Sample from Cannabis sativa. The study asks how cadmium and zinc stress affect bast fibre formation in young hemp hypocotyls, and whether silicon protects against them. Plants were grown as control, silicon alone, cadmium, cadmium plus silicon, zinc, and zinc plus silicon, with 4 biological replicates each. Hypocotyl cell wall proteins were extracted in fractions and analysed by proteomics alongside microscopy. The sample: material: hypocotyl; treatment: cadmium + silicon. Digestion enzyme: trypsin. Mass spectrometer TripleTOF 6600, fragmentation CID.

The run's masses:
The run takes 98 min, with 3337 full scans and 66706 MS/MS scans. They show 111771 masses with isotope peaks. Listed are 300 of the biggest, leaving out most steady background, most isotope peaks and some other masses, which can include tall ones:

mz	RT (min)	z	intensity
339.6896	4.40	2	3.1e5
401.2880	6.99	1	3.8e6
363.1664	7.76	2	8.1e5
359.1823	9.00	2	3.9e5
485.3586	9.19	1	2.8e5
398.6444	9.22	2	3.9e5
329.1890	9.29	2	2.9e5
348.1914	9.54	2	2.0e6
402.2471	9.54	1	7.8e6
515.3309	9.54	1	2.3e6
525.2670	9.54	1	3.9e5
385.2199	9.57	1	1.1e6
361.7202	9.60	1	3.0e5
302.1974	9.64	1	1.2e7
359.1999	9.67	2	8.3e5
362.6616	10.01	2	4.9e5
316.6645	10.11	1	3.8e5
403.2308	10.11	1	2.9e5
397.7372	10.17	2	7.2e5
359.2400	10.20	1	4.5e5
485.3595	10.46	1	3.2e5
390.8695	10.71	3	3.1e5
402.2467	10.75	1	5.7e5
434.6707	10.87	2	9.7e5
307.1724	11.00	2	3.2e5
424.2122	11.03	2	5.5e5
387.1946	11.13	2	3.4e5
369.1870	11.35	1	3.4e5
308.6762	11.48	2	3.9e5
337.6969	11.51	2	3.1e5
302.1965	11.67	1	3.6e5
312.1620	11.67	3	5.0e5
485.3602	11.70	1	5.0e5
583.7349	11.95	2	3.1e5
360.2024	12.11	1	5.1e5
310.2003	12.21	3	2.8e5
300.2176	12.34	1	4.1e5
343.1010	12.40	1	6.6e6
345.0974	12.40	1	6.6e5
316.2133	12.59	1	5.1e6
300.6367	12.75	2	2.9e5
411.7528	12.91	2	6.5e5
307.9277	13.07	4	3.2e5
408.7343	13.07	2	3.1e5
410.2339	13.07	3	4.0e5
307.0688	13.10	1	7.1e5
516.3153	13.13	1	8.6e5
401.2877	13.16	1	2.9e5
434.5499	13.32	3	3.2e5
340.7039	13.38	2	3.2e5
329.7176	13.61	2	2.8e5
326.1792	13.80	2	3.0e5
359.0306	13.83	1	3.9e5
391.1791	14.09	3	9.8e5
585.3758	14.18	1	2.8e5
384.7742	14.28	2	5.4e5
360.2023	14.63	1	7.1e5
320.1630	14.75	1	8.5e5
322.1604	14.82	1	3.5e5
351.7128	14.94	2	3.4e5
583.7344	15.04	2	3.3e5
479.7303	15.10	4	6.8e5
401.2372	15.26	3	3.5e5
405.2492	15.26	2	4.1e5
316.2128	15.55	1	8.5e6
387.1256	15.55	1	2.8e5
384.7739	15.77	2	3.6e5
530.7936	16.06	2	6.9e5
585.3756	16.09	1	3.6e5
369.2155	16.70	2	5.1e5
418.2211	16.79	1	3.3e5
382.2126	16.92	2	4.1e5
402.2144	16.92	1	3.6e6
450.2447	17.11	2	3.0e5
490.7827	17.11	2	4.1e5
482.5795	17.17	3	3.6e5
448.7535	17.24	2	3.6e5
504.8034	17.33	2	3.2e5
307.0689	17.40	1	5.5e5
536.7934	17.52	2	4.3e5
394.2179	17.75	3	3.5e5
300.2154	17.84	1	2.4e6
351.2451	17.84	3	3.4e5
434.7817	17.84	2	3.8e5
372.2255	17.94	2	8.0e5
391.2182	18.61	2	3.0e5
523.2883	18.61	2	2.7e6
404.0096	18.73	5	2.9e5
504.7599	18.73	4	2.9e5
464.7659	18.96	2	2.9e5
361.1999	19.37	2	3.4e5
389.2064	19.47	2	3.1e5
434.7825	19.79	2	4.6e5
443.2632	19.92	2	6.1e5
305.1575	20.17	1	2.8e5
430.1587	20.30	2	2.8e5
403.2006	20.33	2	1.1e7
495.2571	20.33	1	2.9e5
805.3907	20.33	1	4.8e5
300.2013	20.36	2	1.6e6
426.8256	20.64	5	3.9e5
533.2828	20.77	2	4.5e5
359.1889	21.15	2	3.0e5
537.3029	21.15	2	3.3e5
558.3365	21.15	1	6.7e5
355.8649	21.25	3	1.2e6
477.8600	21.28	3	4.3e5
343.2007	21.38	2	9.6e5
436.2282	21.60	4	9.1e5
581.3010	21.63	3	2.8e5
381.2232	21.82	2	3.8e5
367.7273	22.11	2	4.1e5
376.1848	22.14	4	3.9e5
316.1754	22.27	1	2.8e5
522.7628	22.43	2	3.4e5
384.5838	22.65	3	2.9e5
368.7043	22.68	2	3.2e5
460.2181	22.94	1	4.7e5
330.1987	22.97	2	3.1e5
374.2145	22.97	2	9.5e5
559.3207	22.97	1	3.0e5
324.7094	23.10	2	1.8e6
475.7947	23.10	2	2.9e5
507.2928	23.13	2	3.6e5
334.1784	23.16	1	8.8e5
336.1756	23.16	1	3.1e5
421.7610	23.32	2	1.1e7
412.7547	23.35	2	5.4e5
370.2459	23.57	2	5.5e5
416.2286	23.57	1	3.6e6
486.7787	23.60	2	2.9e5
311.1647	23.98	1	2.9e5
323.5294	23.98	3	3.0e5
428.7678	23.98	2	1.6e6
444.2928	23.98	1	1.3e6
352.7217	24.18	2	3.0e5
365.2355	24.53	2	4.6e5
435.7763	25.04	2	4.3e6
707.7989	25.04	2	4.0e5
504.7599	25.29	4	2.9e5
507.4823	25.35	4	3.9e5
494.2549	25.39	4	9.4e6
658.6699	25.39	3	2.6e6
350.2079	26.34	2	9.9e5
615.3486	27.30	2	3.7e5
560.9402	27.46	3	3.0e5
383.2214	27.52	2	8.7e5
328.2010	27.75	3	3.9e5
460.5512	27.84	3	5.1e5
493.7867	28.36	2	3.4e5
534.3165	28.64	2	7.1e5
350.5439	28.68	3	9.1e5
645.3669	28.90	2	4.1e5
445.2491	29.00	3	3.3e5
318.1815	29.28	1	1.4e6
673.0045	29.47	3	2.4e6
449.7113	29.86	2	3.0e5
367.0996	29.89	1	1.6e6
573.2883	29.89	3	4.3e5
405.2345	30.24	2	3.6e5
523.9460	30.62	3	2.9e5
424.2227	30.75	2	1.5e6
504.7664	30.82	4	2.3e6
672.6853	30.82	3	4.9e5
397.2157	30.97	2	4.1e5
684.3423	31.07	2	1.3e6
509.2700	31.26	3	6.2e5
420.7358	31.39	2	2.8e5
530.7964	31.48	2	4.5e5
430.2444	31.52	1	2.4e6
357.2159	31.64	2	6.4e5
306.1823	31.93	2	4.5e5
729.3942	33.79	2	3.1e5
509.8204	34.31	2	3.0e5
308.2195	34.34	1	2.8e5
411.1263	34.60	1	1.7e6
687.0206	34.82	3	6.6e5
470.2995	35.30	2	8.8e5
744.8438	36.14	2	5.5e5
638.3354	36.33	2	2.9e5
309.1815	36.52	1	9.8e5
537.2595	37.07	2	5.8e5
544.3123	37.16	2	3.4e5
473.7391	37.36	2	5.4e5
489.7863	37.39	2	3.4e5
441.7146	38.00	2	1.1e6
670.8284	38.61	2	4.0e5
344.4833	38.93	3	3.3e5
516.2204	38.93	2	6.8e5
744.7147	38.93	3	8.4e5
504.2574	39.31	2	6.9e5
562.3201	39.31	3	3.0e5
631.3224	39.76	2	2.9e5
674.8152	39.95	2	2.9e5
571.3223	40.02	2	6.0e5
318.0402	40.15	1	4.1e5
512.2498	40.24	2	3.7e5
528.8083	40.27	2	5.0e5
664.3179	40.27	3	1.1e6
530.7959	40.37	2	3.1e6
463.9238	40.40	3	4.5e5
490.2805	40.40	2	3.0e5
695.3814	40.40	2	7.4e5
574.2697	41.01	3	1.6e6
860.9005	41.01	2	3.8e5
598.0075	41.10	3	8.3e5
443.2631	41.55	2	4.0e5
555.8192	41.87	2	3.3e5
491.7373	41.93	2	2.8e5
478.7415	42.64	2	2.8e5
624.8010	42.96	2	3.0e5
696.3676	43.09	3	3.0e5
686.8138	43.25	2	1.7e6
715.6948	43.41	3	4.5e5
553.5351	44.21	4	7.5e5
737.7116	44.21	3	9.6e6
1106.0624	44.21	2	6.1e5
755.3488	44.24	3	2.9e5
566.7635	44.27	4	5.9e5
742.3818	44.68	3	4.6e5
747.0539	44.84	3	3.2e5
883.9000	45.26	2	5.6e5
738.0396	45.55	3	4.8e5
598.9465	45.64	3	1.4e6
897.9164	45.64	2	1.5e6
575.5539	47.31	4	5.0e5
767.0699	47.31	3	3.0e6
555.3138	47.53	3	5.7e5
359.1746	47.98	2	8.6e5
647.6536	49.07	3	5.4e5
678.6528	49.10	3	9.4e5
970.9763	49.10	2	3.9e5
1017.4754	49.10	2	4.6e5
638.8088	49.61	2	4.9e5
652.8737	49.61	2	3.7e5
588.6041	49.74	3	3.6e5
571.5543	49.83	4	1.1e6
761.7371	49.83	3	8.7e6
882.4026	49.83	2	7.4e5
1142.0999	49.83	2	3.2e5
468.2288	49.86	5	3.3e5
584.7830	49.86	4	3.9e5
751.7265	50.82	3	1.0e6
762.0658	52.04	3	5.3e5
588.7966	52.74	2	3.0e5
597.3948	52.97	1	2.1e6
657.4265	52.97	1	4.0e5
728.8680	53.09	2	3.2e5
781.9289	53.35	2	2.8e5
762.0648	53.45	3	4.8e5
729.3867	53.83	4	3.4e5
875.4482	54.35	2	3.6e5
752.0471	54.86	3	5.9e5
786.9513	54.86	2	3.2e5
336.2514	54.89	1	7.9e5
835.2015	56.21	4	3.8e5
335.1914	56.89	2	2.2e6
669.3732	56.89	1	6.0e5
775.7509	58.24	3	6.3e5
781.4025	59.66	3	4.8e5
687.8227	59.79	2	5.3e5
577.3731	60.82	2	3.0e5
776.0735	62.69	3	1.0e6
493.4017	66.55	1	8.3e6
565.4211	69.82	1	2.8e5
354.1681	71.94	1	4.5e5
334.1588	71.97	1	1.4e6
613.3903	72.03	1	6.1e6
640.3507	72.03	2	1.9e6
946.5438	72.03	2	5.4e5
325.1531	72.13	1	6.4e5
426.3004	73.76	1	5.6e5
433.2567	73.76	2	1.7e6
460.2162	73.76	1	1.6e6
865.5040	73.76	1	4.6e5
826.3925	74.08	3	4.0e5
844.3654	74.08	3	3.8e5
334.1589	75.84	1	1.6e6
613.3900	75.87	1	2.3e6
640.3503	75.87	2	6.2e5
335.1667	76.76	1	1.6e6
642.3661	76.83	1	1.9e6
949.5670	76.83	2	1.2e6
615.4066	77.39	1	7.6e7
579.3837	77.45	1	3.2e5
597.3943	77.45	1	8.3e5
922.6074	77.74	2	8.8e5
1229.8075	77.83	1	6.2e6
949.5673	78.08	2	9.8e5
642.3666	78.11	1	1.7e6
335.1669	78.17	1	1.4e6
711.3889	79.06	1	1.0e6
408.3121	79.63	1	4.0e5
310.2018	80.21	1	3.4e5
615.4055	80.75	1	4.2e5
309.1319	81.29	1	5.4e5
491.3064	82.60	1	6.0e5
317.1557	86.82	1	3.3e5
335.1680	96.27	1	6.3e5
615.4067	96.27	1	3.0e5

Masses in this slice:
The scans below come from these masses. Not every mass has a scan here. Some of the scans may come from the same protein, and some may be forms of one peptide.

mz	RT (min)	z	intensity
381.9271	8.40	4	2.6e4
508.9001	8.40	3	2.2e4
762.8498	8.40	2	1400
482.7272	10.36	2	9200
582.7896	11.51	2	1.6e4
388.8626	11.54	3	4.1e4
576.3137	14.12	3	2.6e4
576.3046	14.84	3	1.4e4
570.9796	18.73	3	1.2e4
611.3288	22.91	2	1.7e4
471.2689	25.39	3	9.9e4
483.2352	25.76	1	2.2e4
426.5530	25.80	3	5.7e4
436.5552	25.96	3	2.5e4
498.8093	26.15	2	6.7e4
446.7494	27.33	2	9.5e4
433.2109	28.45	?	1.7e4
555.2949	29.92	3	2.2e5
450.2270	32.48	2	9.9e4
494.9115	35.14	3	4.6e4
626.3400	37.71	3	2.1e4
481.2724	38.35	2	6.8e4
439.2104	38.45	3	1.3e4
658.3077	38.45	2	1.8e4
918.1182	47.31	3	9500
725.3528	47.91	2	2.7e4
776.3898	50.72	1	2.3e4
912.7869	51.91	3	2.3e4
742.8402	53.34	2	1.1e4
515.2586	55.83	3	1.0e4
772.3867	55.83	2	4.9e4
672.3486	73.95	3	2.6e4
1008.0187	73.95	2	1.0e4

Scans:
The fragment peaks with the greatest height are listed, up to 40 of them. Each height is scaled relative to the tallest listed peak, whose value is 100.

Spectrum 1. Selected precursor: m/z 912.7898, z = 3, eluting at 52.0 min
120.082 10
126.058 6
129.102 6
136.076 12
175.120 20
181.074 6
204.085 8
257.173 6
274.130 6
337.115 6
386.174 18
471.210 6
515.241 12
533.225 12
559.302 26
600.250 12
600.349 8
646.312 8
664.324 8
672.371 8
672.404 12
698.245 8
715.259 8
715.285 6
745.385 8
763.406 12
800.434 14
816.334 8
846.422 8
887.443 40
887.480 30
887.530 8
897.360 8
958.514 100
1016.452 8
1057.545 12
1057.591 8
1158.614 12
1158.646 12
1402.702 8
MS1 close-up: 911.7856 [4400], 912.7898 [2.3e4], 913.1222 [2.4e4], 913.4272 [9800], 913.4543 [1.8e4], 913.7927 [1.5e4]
Fragment assignments: 175.120 (y1); 559.302 (y5); 672.371 (y6); 800.434 (y7); 887.480 (y8); 958.514 (y9); 1057.591 (y10); 1158.614 (y11); 1402.702 (y13); 664.324 (b7); 763.406 (b8); 386.174 (b5-H2O); 533.225 (b6-H2O); 646.312 (b7-H2O); 745.385 (b8-H2O); 846.422 (b9-H2O); 600.250 (int. PMNQE); 120.082 (imm F)
Peptide candidates:
1. SATGSFLVTPMNQEDTVASQLNNGVR, 90%

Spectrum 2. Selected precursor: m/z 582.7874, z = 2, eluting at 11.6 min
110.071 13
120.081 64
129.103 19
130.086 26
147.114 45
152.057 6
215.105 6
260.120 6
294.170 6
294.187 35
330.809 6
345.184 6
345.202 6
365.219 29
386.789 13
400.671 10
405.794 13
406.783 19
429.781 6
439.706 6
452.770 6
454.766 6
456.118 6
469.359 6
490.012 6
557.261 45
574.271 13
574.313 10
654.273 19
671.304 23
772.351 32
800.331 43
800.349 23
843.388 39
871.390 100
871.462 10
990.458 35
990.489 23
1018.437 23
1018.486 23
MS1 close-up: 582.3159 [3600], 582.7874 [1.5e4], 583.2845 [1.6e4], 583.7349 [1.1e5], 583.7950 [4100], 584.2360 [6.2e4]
Fragment assignments: 147.114 (y1); 365.219 (y3); 345.184 (b3); 557.261 (b5); 671.304 (b6); 800.349 (b7); 871.390 (b8); 129.103 (y1-H2O); 130.086 (y1-NH3); 990.458 (y9-H2O); 654.273 (b6-NH3); 772.351 (a7); 843.388 (a8); 574.271 (precursor-NH3++); 120.081 (imm F)
Peptide candidates:
1. RTSPDNEAFK, 90%

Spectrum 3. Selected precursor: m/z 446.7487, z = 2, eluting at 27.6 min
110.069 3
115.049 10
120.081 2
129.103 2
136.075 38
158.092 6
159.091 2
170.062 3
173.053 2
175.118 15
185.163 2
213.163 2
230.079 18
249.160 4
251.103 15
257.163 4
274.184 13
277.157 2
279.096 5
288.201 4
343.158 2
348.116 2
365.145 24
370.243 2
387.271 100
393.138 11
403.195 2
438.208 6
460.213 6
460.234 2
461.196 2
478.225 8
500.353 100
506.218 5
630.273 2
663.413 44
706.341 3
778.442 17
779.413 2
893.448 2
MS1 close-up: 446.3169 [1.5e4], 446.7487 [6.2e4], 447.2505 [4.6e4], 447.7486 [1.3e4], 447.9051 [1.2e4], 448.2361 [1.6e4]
Fragment assignments: 175.118 (y1); 274.184 (y2); 387.271 (y3); 500.353 (y4); 663.413 (y5); 778.442 (y6); 115.049 (b2); 230.079 (b3); 393.138 (b4); 506.218 (b5); 158.092 (y1-NH3); 257.163 (y2-NH3); 370.243 (y3-NH3); 365.145 (a4); 478.225 (a5); 173.053 (int. GD); 251.103 (int. DY-CO); 279.096 (int. DY); 136.075 (imm Y)
Peptide candidates:
1. GGDYIIVR, 99%

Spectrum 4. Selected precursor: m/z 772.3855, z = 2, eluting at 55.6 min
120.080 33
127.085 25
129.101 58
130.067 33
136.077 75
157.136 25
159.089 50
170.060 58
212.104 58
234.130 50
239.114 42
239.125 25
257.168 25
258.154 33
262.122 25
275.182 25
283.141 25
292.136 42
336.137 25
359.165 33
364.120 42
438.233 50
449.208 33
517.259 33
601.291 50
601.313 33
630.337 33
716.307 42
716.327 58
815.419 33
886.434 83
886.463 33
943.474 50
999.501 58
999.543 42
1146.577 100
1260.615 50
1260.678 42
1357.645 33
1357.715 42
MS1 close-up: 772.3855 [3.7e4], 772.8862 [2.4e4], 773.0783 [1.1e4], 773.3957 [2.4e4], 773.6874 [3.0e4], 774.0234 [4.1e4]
Fragment assignments: 438.233 (y3); 601.291 (y4); 716.327 (y5); 886.434 (y7); 999.501 (y8); 1146.577 (y9); 1260.615 (y10); 943.474 (b8); 129.101 (y1-H2O); 120.080 (imm F); 136.077 (imm Y); 159.089 (imm W)
Peptide candidates:
1. WPNFIAVDYYQK, 99%

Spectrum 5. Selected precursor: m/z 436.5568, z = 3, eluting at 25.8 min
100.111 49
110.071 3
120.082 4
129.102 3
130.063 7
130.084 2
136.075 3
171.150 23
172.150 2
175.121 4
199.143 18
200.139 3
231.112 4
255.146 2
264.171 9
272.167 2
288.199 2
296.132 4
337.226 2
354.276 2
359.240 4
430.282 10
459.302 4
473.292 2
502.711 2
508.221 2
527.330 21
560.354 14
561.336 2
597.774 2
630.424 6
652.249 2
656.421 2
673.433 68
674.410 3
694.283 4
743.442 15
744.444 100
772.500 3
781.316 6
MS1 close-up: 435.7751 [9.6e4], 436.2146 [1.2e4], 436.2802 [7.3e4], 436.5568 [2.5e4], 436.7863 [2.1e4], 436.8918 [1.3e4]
Fragment assignments: 175.121 (y1); 288.199 (y2); 359.240 (y3); 430.282 (y4); 527.330 (y5); 264.171 (y5++); 296.132 (b3); 508.221 (b5); 694.283 (b6); 781.316 (b7); 110.071 (imm H)
Peptide candidates:
1. SAHPDWSPAAIR, 99%

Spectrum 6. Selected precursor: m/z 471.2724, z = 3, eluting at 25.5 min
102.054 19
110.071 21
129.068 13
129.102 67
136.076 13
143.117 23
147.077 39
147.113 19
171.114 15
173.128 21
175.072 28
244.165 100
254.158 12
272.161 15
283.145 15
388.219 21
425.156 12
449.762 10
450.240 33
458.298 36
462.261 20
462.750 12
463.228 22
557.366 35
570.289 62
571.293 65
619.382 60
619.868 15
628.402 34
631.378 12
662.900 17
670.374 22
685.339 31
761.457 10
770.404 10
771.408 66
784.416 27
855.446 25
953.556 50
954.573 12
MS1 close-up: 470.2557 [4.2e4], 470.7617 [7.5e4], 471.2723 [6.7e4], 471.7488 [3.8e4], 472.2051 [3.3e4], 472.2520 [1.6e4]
Fragment assignments: 147.113 (y1); 244.165 (y2); 458.298 (y4); 557.366 (y5); 628.402 (y6); 953.556 (y9); 619.382 (y12++); 662.900 (y13++); 175.072 (b2); 685.339 (b7); 784.416 (b8); 855.446 (b9); 129.102 (y1-H2O); 147.077 (a2); 143.117 (int. VA-CO); 171.114 (int. VA); 272.161 (int. AVT); 102.054 (imm E)
Peptide candidates:
1. SSGVKPEVAVTIPK, 90%

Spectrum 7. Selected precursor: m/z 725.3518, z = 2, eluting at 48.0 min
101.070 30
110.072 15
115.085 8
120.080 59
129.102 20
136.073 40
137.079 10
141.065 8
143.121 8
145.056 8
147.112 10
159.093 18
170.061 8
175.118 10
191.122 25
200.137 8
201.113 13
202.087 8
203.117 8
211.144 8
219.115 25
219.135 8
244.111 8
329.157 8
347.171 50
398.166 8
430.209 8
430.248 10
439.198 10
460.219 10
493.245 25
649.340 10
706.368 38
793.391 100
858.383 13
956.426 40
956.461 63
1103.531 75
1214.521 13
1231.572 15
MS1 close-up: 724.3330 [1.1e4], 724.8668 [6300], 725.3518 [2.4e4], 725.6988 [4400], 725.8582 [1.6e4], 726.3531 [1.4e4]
Fragment assignments: 175.118 (y1); 493.245 (y4); 649.340 (y6); 706.368 (y7); 793.391 (y8); 956.461 (y9); 1103.531 (y10); 1231.572 (y11); 219.115 (b2); 347.171 (b3); 858.383 (b8); 329.157 (b3-H2O); 439.198 (int. QFY); 101.070 (imm Q); 120.080 (imm F); 136.073 (imm Y)
Peptide candidates:
1. AFQFYSGGVFNGR, 99%

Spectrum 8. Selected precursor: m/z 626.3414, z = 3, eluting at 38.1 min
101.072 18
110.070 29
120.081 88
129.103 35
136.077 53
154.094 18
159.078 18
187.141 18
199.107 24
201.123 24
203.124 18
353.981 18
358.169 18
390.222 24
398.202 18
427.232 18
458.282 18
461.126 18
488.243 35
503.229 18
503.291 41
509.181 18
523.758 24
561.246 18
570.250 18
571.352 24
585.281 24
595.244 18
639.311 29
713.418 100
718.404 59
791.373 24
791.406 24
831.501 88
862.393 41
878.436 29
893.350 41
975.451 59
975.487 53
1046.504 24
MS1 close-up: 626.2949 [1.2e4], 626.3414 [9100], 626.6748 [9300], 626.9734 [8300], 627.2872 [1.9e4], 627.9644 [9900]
Fragment assignments: 878.436 (y8); 975.487 (y9); 488.243 (y9++); 1046.504 (y10); 523.758 (y10++); 571.352 (b5); 718.404 (b6); 831.501 (b7); 120.081 (imm F)
Peptide candidates:
1. KTEVIFIAPSGEEISTR, 85%

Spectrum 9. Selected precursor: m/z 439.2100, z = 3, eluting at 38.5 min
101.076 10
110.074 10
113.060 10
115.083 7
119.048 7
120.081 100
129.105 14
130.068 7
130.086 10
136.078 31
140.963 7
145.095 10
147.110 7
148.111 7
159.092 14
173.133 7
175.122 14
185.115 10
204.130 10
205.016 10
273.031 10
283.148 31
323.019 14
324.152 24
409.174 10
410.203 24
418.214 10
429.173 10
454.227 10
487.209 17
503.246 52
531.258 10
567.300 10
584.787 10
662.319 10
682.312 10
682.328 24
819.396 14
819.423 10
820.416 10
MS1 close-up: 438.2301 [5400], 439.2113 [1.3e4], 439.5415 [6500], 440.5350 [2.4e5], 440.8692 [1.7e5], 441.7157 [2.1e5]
Fragment assignments: 147.110 (y1); 454.227 (y4); 682.328 (y6); 819.396 (y7); 410.203 (y7++); 503.246 (y8++); 130.086 (y1-NH3); 283.148 (a2); 487.209 (int. YWH); 110.074 (imm H); 120.081 (imm F); 136.078 (imm Y); 159.092 (imm W)
Peptide candidates:
1. FYWHDIYSGK, 90%

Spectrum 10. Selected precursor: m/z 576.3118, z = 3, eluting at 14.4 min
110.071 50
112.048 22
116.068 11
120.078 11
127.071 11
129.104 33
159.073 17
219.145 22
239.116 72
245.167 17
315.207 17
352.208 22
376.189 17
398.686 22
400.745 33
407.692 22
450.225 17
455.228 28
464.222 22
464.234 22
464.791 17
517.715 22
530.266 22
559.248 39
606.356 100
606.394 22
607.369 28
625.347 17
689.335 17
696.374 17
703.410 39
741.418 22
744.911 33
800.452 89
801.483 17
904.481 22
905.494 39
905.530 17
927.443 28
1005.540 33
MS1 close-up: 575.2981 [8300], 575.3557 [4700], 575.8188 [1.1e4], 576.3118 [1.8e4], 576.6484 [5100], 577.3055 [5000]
Fragment assignments: 315.207 (y3); 606.356 (y6); 703.410 (y7); 352.208 (y7++); 800.452 (y8); 696.374 (y13++); 744.911 (y14++); 239.116 (b2); 530.266 (b5); 407.692 (b7++); 927.443 (b8); 464.234 (b8++); 398.686 (b7-H2O++); 455.228 (b8-H2O++); 110.071 (imm H)
Peptide candidates:
1. HTPPPHM[+15.9949]IPPPPPPAK, 99%

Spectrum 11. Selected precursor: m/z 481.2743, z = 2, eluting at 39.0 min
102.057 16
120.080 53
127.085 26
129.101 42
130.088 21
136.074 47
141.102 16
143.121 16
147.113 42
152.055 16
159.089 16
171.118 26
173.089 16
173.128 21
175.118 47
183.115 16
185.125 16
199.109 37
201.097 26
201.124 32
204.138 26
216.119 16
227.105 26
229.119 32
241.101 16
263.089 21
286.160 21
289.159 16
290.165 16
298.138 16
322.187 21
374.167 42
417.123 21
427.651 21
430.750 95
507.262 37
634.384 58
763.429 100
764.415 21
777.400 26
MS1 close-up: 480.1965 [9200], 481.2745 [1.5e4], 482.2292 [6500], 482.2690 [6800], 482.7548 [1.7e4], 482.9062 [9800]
Fragment assignments: 147.113 (y1); 204.138 (y2); 634.384 (y6); 763.429 (y7); 430.750 (y8++); 199.109 (b2); 129.101 (y1-H2O); 130.088 (y1-NH3); 120.080 (imm F)
Peptide candidates:
1. TPEFLGLGK, 99%

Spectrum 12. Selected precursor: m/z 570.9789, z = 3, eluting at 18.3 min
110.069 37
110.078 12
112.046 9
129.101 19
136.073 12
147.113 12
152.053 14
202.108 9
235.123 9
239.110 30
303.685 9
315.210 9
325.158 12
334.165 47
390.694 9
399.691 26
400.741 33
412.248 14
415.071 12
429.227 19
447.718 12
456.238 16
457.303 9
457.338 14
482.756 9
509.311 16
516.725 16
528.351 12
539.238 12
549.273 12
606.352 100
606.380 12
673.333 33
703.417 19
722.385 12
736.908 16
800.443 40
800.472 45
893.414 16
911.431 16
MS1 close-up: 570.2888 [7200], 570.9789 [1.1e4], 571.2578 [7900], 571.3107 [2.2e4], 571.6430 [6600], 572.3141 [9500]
Compared with scan 10, the neutral mass is about 16.00 Da lighter. The peaks in common include that scan's b2, y6 and y7. Shifted by that mass, divided by the ion's charge: scan 10's b7++ to 399.691, b8++ to 456.238, y14++ to 736.908.
Fragment assignments: 147.113 (y1); 412.248 (y4); 509.311 (y5); 606.352 (y6); 303.685 (y6++); 703.417 (y7); 800.472 (y8); 400.741 (y8++); 736.908 (y14++); 239.110 (b2); 334.165 (b6++); 399.691 (b7++); 456.238 (b8++); 325.158 (b6-H2O++); 429.227 (int. PPPH); 110.069 (imm H)
Peptide candidates:
1. HTPPPHMIPPPPPPAK, 99%

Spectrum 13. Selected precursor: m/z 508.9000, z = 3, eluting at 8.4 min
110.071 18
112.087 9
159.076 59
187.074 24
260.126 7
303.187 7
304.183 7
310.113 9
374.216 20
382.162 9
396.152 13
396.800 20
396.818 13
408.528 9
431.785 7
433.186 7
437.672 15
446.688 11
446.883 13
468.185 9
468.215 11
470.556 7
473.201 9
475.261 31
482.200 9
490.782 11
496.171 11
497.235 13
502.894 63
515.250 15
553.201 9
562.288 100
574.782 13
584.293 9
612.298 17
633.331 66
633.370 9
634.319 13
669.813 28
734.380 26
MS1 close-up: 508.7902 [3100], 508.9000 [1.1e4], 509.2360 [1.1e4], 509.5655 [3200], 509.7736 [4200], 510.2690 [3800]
Fragment assignments: 374.216 (y4); 475.261 (y5); 562.288 (y6); 633.331 (y7); 734.380 (y8); 515.250 (y11++); 612.298 (y13++); 669.813 (y14++); 470.556 (y15+++); 187.074 (b2); 496.171 (b5); 553.201 (b6); 396.152 (b8++); 446.688 (b9++); 482.200 (b10++); 574.782 (y12-H2O++); 437.672 (b9-H2O++); 473.201 (b10-H2O++); 159.076 (a2); 468.185 (a5); 502.894 (precursor-H2O+++); 260.126 (int. TAS); 310.113 (int. DGH); 110.071 (imm H); 112.087 (imm R-NH3)
Peptide candidates:
1. DADGHGTHTASTAAGR, 99%

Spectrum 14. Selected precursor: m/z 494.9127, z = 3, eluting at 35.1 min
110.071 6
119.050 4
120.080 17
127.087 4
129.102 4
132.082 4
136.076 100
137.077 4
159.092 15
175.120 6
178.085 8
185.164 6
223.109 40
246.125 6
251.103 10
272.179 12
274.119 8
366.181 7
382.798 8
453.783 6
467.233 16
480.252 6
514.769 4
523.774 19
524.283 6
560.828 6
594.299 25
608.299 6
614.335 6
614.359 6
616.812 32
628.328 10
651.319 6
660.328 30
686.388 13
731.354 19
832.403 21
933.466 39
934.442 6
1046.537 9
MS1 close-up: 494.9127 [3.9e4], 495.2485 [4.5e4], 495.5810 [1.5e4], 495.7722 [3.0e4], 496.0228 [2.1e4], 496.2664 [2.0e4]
Fragment assignments: 175.120 (y1); 480.252 (y4); 594.299 (y5); 731.354 (y6); 366.181 (y6++); 832.403 (y7); 933.466 (y8); 467.233 (y8++); 1046.537 (y9); 523.774 (y9++); 616.812 (y10++); 660.328 (y11++); 251.103 (b2); 651.319 (b5); 514.769 (y9-H2O++); 608.299 (y10-NH3++); 223.109 (a2); 246.125 (int. SW-CO); 274.119 (int. SW); 110.071 (imm H); 120.080 (imm F); 136.076 (imm Y); 159.092 (imm W); 137.077 (imm Y isotope)
Peptide candidates:
1. YSWLTTHNSFAR, 99%

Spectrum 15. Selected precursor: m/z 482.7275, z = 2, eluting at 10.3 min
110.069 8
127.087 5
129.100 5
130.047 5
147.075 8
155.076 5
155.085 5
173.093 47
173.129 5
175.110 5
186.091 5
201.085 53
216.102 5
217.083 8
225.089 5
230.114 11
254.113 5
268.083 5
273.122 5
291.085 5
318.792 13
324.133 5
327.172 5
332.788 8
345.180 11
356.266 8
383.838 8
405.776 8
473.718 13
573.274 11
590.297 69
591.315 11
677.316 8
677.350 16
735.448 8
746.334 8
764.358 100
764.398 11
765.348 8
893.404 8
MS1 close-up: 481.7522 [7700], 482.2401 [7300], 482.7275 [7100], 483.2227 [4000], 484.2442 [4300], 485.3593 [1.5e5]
Fragment assignments: 590.297 (y5); 677.316 (y6); 764.358 (y7); 893.404 (y8); 201.085 (b2); 129.100 (y1-H2O); 345.180 (y3-NH3); 573.274 (y5-NH3); 173.093 (a2); 473.718 (precursor-H2O++); 217.083 (int. ES)
Peptide candidates:
1. AESSPMNTK, 98%

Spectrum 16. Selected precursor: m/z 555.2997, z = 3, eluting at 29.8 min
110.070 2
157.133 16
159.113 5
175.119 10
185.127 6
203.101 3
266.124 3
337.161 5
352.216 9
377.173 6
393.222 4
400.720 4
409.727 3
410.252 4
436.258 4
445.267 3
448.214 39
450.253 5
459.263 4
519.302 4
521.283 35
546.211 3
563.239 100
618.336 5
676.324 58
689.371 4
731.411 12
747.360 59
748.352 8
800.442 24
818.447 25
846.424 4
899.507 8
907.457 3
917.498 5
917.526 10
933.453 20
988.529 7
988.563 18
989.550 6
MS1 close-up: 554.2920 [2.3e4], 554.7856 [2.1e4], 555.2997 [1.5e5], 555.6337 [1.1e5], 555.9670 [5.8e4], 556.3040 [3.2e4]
Fragment assignments: 175.119 (y1); 377.173 (y3); 448.214 (y4); 563.239 (y5); 676.324 (y6); 747.360 (y7); 846.424 (y8); 933.453 (y9); 185.127 (b2); 393.222 (b4); 521.283 (b5); 618.336 (b6); 731.411 (b7); 818.447 (b8); 409.727 (b8++); 917.526 (b9); 459.263 (b9++); 988.563 (b10); 546.211 (y5-NH3); 800.442 (b8-H2O); 400.720 (b8-H2O++); 899.507 (b9-H2O); 450.253 (b9-H2O++); 157.133 (a2); 266.124 (int. HQ); 337.161 (int. AHQ); 110.070 (imm H)
Peptide candidates:
1. ALAHQPISVAIDASDR, 99%

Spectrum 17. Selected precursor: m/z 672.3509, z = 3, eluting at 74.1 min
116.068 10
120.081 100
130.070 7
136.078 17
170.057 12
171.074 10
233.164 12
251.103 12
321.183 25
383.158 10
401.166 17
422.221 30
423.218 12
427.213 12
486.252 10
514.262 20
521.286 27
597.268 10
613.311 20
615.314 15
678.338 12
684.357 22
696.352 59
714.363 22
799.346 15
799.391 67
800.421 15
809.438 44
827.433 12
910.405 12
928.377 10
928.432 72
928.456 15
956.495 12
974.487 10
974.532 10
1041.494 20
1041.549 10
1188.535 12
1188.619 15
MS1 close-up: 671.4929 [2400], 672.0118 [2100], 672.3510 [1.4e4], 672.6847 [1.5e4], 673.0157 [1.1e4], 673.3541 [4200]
Fragment assignments: 321.183 (y3); 422.221 (y4); 521.286 (y5); 684.357 (y6); 799.391 (y7); 928.432 (y8); 1041.494 (y9); 401.166 (b4); 613.311 (b6); 714.363 (b7); 974.532 (b9); 910.405 (y8-H2O); 383.158 (b4-H2O); 696.352 (b7-H2O); 809.438 (b8-H2O); 956.495 (b9-H2O); 120.081 (imm F); 136.078 (imm Y)
Peptide candidates:
1. SPSEIVTIFIEDYVTSSK, 99%

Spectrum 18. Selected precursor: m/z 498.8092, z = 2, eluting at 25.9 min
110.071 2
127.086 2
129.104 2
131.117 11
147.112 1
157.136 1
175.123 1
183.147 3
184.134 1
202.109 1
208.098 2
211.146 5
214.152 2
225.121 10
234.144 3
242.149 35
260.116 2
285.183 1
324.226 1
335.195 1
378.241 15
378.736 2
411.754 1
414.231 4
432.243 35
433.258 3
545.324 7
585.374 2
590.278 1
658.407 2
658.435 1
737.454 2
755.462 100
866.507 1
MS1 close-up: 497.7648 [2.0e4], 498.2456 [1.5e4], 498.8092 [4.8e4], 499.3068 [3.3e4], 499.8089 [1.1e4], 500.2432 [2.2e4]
Fragment assignments: 147.112 (y1); 234.144 (y2); 335.195 (y3); 432.243 (y4); 545.324 (y5); 658.407 (y6); 755.462 (y7); 378.241 (y7++); 242.149 (b2); 414.231 (y4-H2O); 737.454 (y7-H2O); 433.258 (y8-H2O++); 225.121 (b2-NH3); 214.152 (a2); 324.226 (int. PII)
Peptide candidates:
1. IQPIIPTSK, 99%

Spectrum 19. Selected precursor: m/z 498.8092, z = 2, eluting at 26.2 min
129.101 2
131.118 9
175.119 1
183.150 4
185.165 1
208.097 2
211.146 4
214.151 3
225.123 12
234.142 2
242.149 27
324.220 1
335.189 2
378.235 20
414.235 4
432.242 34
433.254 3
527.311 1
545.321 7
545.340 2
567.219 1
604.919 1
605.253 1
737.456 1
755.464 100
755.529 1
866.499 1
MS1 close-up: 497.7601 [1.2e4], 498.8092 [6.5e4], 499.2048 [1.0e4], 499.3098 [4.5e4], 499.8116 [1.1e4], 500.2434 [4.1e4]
The same precursor as scan 18 and at about the same time. Shared peaks include scan 18's b2, y2, y3, y4, y5, y7 and y7++.
Fragment assignments: 234.142 (y2); 335.189 (y3); 432.242 (y4); 545.321 (y5); 755.464 (y7); 378.235 (y7++); 242.149 (b2); 129.101 (y1-H2O); 414.235 (y4-H2O); 527.311 (y5-H2O); 737.456 (y7-H2O); 866.499 (y8-NH3); 433.254 (y8-H2O++); 225.123 (b2-NH3); 214.151 (a2)
Peptide candidates:
1. IQPIIPTSK, 99%

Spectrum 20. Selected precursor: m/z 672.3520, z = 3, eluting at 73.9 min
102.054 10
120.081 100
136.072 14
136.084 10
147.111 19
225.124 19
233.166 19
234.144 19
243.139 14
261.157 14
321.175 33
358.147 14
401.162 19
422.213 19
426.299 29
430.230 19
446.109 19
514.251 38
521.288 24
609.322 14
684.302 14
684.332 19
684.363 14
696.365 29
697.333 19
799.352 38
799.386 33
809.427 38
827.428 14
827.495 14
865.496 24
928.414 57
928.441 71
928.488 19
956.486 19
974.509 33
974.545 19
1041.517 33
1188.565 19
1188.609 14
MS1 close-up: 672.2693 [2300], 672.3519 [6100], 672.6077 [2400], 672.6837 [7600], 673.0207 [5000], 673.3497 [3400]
Same precursor as scan 17 and at about the same time. The peaks in common include scan 17's b4, y3, y4, y5, y6, y7, y8 and y9.
Fragment assignments: 147.111 (y1); 234.144 (y2); 321.175 (y3); 422.213 (y4); 521.288 (y5); 684.363 (y6); 799.386 (y7); 928.414 (y8); 1041.517 (y9); 1188.565 (y10); 401.162 (b4); 514.251 (b5); 827.428 (b8); 974.509 (b9); 696.365 (b7-H2O); 809.427 (b8-H2O); 956.486 (b9-H2O); 261.157 (int. IF); 102.054 (imm E); 120.081 (imm F); 136.072 (imm Y)
Peptide candidates:
1. SPSEIVTIFIEDYVTSSK, 99%

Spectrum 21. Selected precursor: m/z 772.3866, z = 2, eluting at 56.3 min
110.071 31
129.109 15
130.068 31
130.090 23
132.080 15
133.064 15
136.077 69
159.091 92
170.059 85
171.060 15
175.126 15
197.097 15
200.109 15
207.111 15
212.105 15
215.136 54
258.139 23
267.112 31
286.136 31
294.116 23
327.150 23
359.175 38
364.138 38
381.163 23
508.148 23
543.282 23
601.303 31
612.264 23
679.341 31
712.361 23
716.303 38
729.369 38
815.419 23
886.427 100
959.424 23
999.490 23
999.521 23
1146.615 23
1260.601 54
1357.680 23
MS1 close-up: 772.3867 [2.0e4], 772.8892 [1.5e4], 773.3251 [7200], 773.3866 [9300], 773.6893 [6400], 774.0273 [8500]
Same precursor as scan 4. The peaks in common include scan 4's y4, y7, y8 and y10.
Fragment assignments: 601.303 (y4); 886.427 (y7); 999.521 (y8); 1260.601 (y10); 1357.680 (y11); 679.341 (y11++); 729.369 (b6); 381.163 (b3-NH3); 136.077 (imm Y); 159.091 (imm W)
Peptide candidates:
1. WPNFIAVDYYQK, 99%

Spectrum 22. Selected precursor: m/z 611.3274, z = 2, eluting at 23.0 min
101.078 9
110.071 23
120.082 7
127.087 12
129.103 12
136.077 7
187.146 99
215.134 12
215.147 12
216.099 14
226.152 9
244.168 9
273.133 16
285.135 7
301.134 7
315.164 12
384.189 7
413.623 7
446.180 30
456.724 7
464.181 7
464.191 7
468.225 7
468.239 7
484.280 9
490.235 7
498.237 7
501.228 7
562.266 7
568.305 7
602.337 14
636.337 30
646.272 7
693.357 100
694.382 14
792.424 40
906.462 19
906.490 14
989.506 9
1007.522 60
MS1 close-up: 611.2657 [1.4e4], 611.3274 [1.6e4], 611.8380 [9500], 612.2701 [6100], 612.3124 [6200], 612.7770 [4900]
Fragment assignments: 468.239 (y4); 636.337 (y6); 693.357 (y7); 792.424 (y8); 906.462 (y9); 1007.522 (y10); 129.103 (y1-H2O); 989.506 (y10-H2O); 568.305 (b6-H2O); 187.146 (a2); 216.099 (int. TN); 315.164 (int. TNV); 136.077 (imm Y)
Peptide candidates:
1. TLTNVGPAGTYK, 99%

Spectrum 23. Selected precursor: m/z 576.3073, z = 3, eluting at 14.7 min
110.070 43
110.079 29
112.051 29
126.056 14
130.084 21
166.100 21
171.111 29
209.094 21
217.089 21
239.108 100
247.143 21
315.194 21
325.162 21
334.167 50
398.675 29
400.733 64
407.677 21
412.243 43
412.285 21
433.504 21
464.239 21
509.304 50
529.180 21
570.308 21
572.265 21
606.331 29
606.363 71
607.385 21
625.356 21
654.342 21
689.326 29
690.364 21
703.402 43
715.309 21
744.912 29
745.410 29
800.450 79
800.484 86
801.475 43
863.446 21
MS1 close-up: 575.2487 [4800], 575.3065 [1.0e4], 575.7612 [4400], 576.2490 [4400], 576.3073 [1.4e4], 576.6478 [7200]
The same precursor as scan 10 and at about the same time. The peaks in common include that scan's b2, y6, y7, y8 and y14++.
Fragment assignments: 315.194 (y3); 509.304 (y5); 606.363 (y6); 703.402 (y7); 800.450 (y8); 400.733 (y8++); 744.912 (y14++); 239.108 (b2); 334.167 (b6++); 407.677 (b7++); 130.084 (y1-NH3); 325.162 (b6-H2O++); 398.675 (b7-H2O++); 863.446 (b8-CH4SO); 570.308 (precursor-H2O+++); 110.070 (imm H); 745.410 (y14++ isotope)
Peptide candidates:
1. HTPPPHM[+15.9949]IPPPPPPAK, 90%

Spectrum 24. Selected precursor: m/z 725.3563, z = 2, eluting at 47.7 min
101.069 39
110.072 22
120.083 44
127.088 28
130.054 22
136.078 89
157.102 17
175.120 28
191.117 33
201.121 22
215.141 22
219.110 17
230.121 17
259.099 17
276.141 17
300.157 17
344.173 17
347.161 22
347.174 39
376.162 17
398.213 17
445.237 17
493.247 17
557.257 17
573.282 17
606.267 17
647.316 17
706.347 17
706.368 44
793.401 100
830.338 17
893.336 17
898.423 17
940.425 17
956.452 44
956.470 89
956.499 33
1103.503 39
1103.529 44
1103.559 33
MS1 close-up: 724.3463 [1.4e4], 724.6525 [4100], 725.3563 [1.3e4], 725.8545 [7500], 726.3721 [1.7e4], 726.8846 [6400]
The same precursor as scan 7 and at about the same time. The peaks in common include that scan's b2, b3, y1, y4, y7, y8, y9 and y10.
Fragment assignments: 175.120 (y1); 493.247 (y4); 706.368 (y7); 793.401 (y8); 956.452 (y9); 1103.529 (y10); 219.110 (b2); 347.174 (b3); 940.425 (b9-NH3); 191.117 (a2); 120.083 (imm F); 136.078 (imm Y)
Peptide candidates:
1. AFQFYSGGVFNGR, 99%

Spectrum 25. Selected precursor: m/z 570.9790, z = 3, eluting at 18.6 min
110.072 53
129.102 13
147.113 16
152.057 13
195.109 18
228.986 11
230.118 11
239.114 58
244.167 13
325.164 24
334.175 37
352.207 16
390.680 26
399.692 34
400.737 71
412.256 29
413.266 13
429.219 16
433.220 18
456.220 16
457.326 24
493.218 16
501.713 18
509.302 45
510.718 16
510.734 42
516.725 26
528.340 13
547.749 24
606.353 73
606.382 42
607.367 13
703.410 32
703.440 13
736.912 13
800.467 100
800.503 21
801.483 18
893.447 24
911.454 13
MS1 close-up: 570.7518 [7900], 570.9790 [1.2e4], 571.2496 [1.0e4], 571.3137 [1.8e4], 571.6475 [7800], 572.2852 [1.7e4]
The same precursor as scan 12 and at about the same time. The peaks in common include scan 12's y1, y4, y5, y6, y7, y8, y8++ and y14++.
Fragment assignments: 147.113 (y1); 412.256 (y4); 509.302 (y5); 606.353 (y6); 703.410 (y7); 352.207 (y7++); 800.467 (y8); 400.737 (y8++); 736.912 (y14++); 239.114 (b2); 433.220 (b4); 334.175 (b6++); 399.692 (b7++); 911.454 (b8); 129.102 (y1-H2O); 325.164 (b6-H2O++); 390.680 (b7-H2O++); 893.447 (b8-H2O); 110.072 (imm H)
Peptide candidates:
1. HTPPPHMIPPPPPPAK, 99%

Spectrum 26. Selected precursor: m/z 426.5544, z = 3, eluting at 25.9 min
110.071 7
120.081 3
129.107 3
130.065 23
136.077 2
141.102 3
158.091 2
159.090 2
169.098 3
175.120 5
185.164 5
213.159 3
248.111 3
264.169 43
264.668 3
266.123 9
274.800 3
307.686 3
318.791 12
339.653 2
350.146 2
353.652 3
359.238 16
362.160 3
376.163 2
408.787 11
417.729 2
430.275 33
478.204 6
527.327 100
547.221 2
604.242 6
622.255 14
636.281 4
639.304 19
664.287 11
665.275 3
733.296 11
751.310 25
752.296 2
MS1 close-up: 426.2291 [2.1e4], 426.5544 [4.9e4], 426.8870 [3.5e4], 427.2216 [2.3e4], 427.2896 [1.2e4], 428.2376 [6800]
Fragment assignments: 175.120 (y1); 359.238 (y3); 430.275 (y4); 527.327 (y5); 264.169 (y5++); 307.686 (y6++); 266.123 (b3); 478.204 (b5); 664.287 (b6); 751.310 (b7); 376.163 (b7++); 158.091 (y1-NH3); 248.111 (b3-H2O); 733.296 (b7-H2O); 141.102 (int. PA-CO); 169.098 (int. PA); 350.146 (int. HPD); 110.071 (imm H); 159.090 (imm W)
Peptide candidates:
1. GAHPDWSPAAIR, 99%

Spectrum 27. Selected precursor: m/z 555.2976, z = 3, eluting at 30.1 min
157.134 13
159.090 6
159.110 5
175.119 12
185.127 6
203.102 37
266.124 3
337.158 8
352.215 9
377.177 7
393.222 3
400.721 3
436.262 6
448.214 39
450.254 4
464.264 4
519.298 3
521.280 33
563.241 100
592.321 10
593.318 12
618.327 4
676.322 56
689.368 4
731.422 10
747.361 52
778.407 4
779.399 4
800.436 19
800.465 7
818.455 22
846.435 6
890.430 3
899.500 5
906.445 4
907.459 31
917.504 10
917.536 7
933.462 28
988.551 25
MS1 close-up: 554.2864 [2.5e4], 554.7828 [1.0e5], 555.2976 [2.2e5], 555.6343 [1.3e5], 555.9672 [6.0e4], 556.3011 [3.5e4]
Same precursor as scan 16 and at about the same time. Shared peaks include scan 16's y1, y3, y4, y5, y6, y7, y8 and y9.
Fragment assignments: 175.119 (y1); 377.177 (y3); 448.214 (y4); 563.241 (y5); 676.322 (y6); 747.361 (y7); 846.435 (y8); 933.462 (y9); 185.127 (b2); 393.222 (b4); 521.280 (b5); 618.327 (b6); 731.422 (b7); 818.455 (b8); 917.536 (b9); 988.551 (b10); 800.436 (b8-H2O); 400.721 (b8-H2O++); 899.500 (b9-H2O); 450.254 (b9-H2O++); 157.134 (a2); 266.124 (int. HQ)
Peptide candidates:
1. ALAHQPISVAIDASDR, 99%

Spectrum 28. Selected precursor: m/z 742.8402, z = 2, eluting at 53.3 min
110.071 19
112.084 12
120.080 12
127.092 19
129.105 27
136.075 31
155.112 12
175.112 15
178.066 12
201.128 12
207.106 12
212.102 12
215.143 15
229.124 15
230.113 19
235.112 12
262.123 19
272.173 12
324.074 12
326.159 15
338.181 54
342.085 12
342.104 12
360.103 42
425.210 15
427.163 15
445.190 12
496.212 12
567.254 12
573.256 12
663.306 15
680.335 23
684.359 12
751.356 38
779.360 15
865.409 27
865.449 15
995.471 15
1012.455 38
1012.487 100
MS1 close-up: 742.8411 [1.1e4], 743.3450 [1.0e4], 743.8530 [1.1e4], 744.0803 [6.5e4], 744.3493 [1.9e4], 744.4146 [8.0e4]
Fragment assignments: 338.181 (y2); 567.254 (y4); 680.335 (y5); 865.409 (y7); 1012.487 (y8); 360.103 (b3); 663.306 (y5-NH3); 995.471 (y8-NH3); 120.080 (imm F); 136.075 (imm Y)
Peptide candidates:
1. EDDIFNAINDYR, 95%

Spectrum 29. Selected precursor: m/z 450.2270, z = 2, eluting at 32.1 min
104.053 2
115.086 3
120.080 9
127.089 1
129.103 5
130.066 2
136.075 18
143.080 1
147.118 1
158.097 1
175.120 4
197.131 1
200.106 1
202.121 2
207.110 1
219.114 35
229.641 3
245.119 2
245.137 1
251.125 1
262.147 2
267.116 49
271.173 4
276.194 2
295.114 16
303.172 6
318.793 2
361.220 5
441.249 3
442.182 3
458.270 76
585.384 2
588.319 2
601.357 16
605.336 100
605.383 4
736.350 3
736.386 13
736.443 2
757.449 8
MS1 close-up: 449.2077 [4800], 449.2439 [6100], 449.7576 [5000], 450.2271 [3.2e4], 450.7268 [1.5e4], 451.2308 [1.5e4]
Fragment assignments: 175.120 (y1); 262.147 (y2); 361.220 (y3); 458.270 (y4); 229.641 (y4++); 605.336 (y5); 303.172 (y5++); 736.386 (y6); 295.114 (b2); 442.182 (b3); 441.249 (y4-NH3); 588.319 (y5-NH3); 267.116 (a2); 197.131 (int. PV); 104.053 (imm M); 120.080 (imm F); 136.075 (imm Y)
Peptide candidates:
1. YMFPVSR, 99%

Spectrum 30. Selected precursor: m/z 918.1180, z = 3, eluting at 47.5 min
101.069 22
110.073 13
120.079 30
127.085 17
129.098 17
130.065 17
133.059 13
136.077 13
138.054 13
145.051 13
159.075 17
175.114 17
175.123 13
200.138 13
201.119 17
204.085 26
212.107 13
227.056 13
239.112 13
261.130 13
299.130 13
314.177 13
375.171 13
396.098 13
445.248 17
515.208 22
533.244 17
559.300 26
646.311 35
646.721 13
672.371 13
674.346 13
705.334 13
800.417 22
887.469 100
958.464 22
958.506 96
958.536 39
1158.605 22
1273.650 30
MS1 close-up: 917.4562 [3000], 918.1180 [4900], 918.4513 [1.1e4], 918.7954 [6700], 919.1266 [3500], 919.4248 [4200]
Relative to scan 1, the neutral mass is about 15.98 Da heavier. Recurring here: that scan's y5, y6, y8, y9 and y11.
Fragment assignments: 445.248 (y4); 559.300 (y5); 672.371 (y6); 887.469 (y8); 958.506 (y9); 1158.605 (y11); 1273.650 (y12); 159.075 (b2); 314.177 (y3-NH3); 299.130 (b4-H2O); 533.244 (b6-H2O); 646.311 (b7-H2O); 120.079 (imm F)
Peptide candidates:
1. SATGSFLVTPM[+15.9949]NQEDTVASQLNNGVR, 90%

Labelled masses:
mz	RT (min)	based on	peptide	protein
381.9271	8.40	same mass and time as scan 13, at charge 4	DADGHGTHTASTAAGR	Subtilisin-like protease SBT1.6 (A0A7J6GLM7)
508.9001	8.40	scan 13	DADGHGTHTASTAAGR	Subtilisin-like protease SBT1.6 (A0A7J6GLM7)
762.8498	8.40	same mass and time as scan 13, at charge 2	DADGHGTHTASTAAGR	Subtilisin-like protease SBT1.6 (A0A7J6GLM7)
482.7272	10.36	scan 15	AESSPMNTK	Uncharacterized protein (A0A803PES2)
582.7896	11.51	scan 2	RTSPDNEAFK	PRONE domain-containing protein (A0A7J6EVW7)
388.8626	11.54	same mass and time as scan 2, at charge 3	RTSPDNEAFK	PRONE domain-containing protein (A0A7J6EVW7)
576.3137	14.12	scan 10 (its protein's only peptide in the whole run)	HTPPPHM[+15.9949]IPPPPPPAK	Clathrin light chain (A0A7J6HFL1) (rests on one peptide)
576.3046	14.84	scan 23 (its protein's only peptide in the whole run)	HTPPPHM[+15.9949]IPPPPPPAK	Clathrin light chain (A0A7J6HFL1) (rests on one peptide)
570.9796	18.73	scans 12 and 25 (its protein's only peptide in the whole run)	HTPPPHMIPPPPPPAK	Clathrin light chain (A0A7J6HFL1) (rests on one peptide)
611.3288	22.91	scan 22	TLTNVGPAGTYK	Subtilisin-like protease SBT1.7 (A0A803PEH3)
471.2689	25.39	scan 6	SSGVKPEVAVTIPK	PRONE domain-containing protein (A0A7J6EVW7)
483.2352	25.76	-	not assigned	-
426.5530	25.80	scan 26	GAHPDWSPAAIR	Subtilisin-like protease SBT1.7 (A0A803PEH3)
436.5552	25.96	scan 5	SAHPDWSPAAIR	Subtilisin-like protease SBT1.6 (A0A7J6GLM7)
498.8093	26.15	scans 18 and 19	IQPIIPTSK	Uncharacterized protein (A0A803PES2)
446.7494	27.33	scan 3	GGDYIIVR	Uncharacterized protein (A0A7J6EMN3)
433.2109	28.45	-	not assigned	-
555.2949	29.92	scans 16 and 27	ALAHQPISVAIDASDR	Uncharacterized protein (A0A7J6EMN3)
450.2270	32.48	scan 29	YMFPVSR	Uncharacterized protein (A0A803PES2)
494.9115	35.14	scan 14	YSWLTTHNSFAR	Uncharacterized protein (A0A803PES2)
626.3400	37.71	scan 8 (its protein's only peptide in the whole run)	KTEVIFIAPSGEEISTR	glucan endo-1,3-beta-D-glucosidase (A0A7J6HX51) (rests on one peptide)
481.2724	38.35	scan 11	TPEFLGLGK	Subtilisin-like protease SBT1.7 (A0A803PEH3)
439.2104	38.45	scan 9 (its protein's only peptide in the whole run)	FYWHDIYSGK	Dirigent protein (A0A7J6F861) (rests on one peptide)
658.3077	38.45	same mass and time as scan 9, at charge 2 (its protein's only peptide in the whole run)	FYWHDIYSGK	Dirigent protein (A0A7J6F861) (rests on one peptide)
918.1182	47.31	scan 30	SATGSFLVTPM[+15.9949]NQEDTVASQLNNGVR	Uncharacterized protein (A0A803PES2)
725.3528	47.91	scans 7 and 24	AFQFYSGGVFNGR	Uncharacterized protein (A0A7J6EMN3)
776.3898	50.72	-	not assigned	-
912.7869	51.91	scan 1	SATGSFLVTPMNQEDTVASQLNNGVR	Uncharacterized protein (A0A803PES2)
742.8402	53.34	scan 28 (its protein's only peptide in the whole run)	EDDIFNAINDYR	Uncharacterized GPI-anchored protein At5g19230-like domain-containing protein (A0A7J6EVS5) (rests on one peptide)
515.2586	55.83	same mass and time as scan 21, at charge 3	WPNFIAVDYYQK	Uncharacterized protein (A0A803PES2)
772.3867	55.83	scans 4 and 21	WPNFIAVDYYQK	Uncharacterized protein (A0A803PES2)
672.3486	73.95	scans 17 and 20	SPSEIVTIFIEDYVTSSK	Uncharacterized protein (A0A803PES2)
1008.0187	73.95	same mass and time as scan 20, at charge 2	SPSEIVTIFIEDYVTSSK	Uncharacterized protein (A0A803PES2)

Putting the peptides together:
- Scans 1, 4, 14, 15, 17, 18, 19, 20, 21, 29 and 30: 7 peptides of Uncharacterized protein (LOC115714370, A0A803PES2). These scans cover residues 61-69, 78-89, 94-119, 165-182, 196-202, 264-272 and 314-325 of its 414 residues.
- Scans 2 and 6: 2 peptides of PRONE domain-containing protein (G4B88_015948, A0A7J6EVW7). These scans cover residues 792-801 and 845-858 of its 877 residues.
- Scans 3, 7, 16, 24 and 27: 3 peptides of Uncharacterized protein (G4B88_000475, A0A7J6EMN3). These scans cover residues 648-676 and 1009-1016 of its 1372 residues.
- Scans 5 and 13: 2 peptides of Subtilisin-like protease SBT1.6 (F8388_014208, A0A7J6GLM7). These scans cover residues 231-246 and 583-594 of its 904 residues.
- Scans 11, 22 and 26: 3 peptides of Subtilisin-like protease SBT1.7 (LOC115712746, A0A803PEH3). These scans cover residues 109-117, 555-566 and 678-689 of its 757 residues.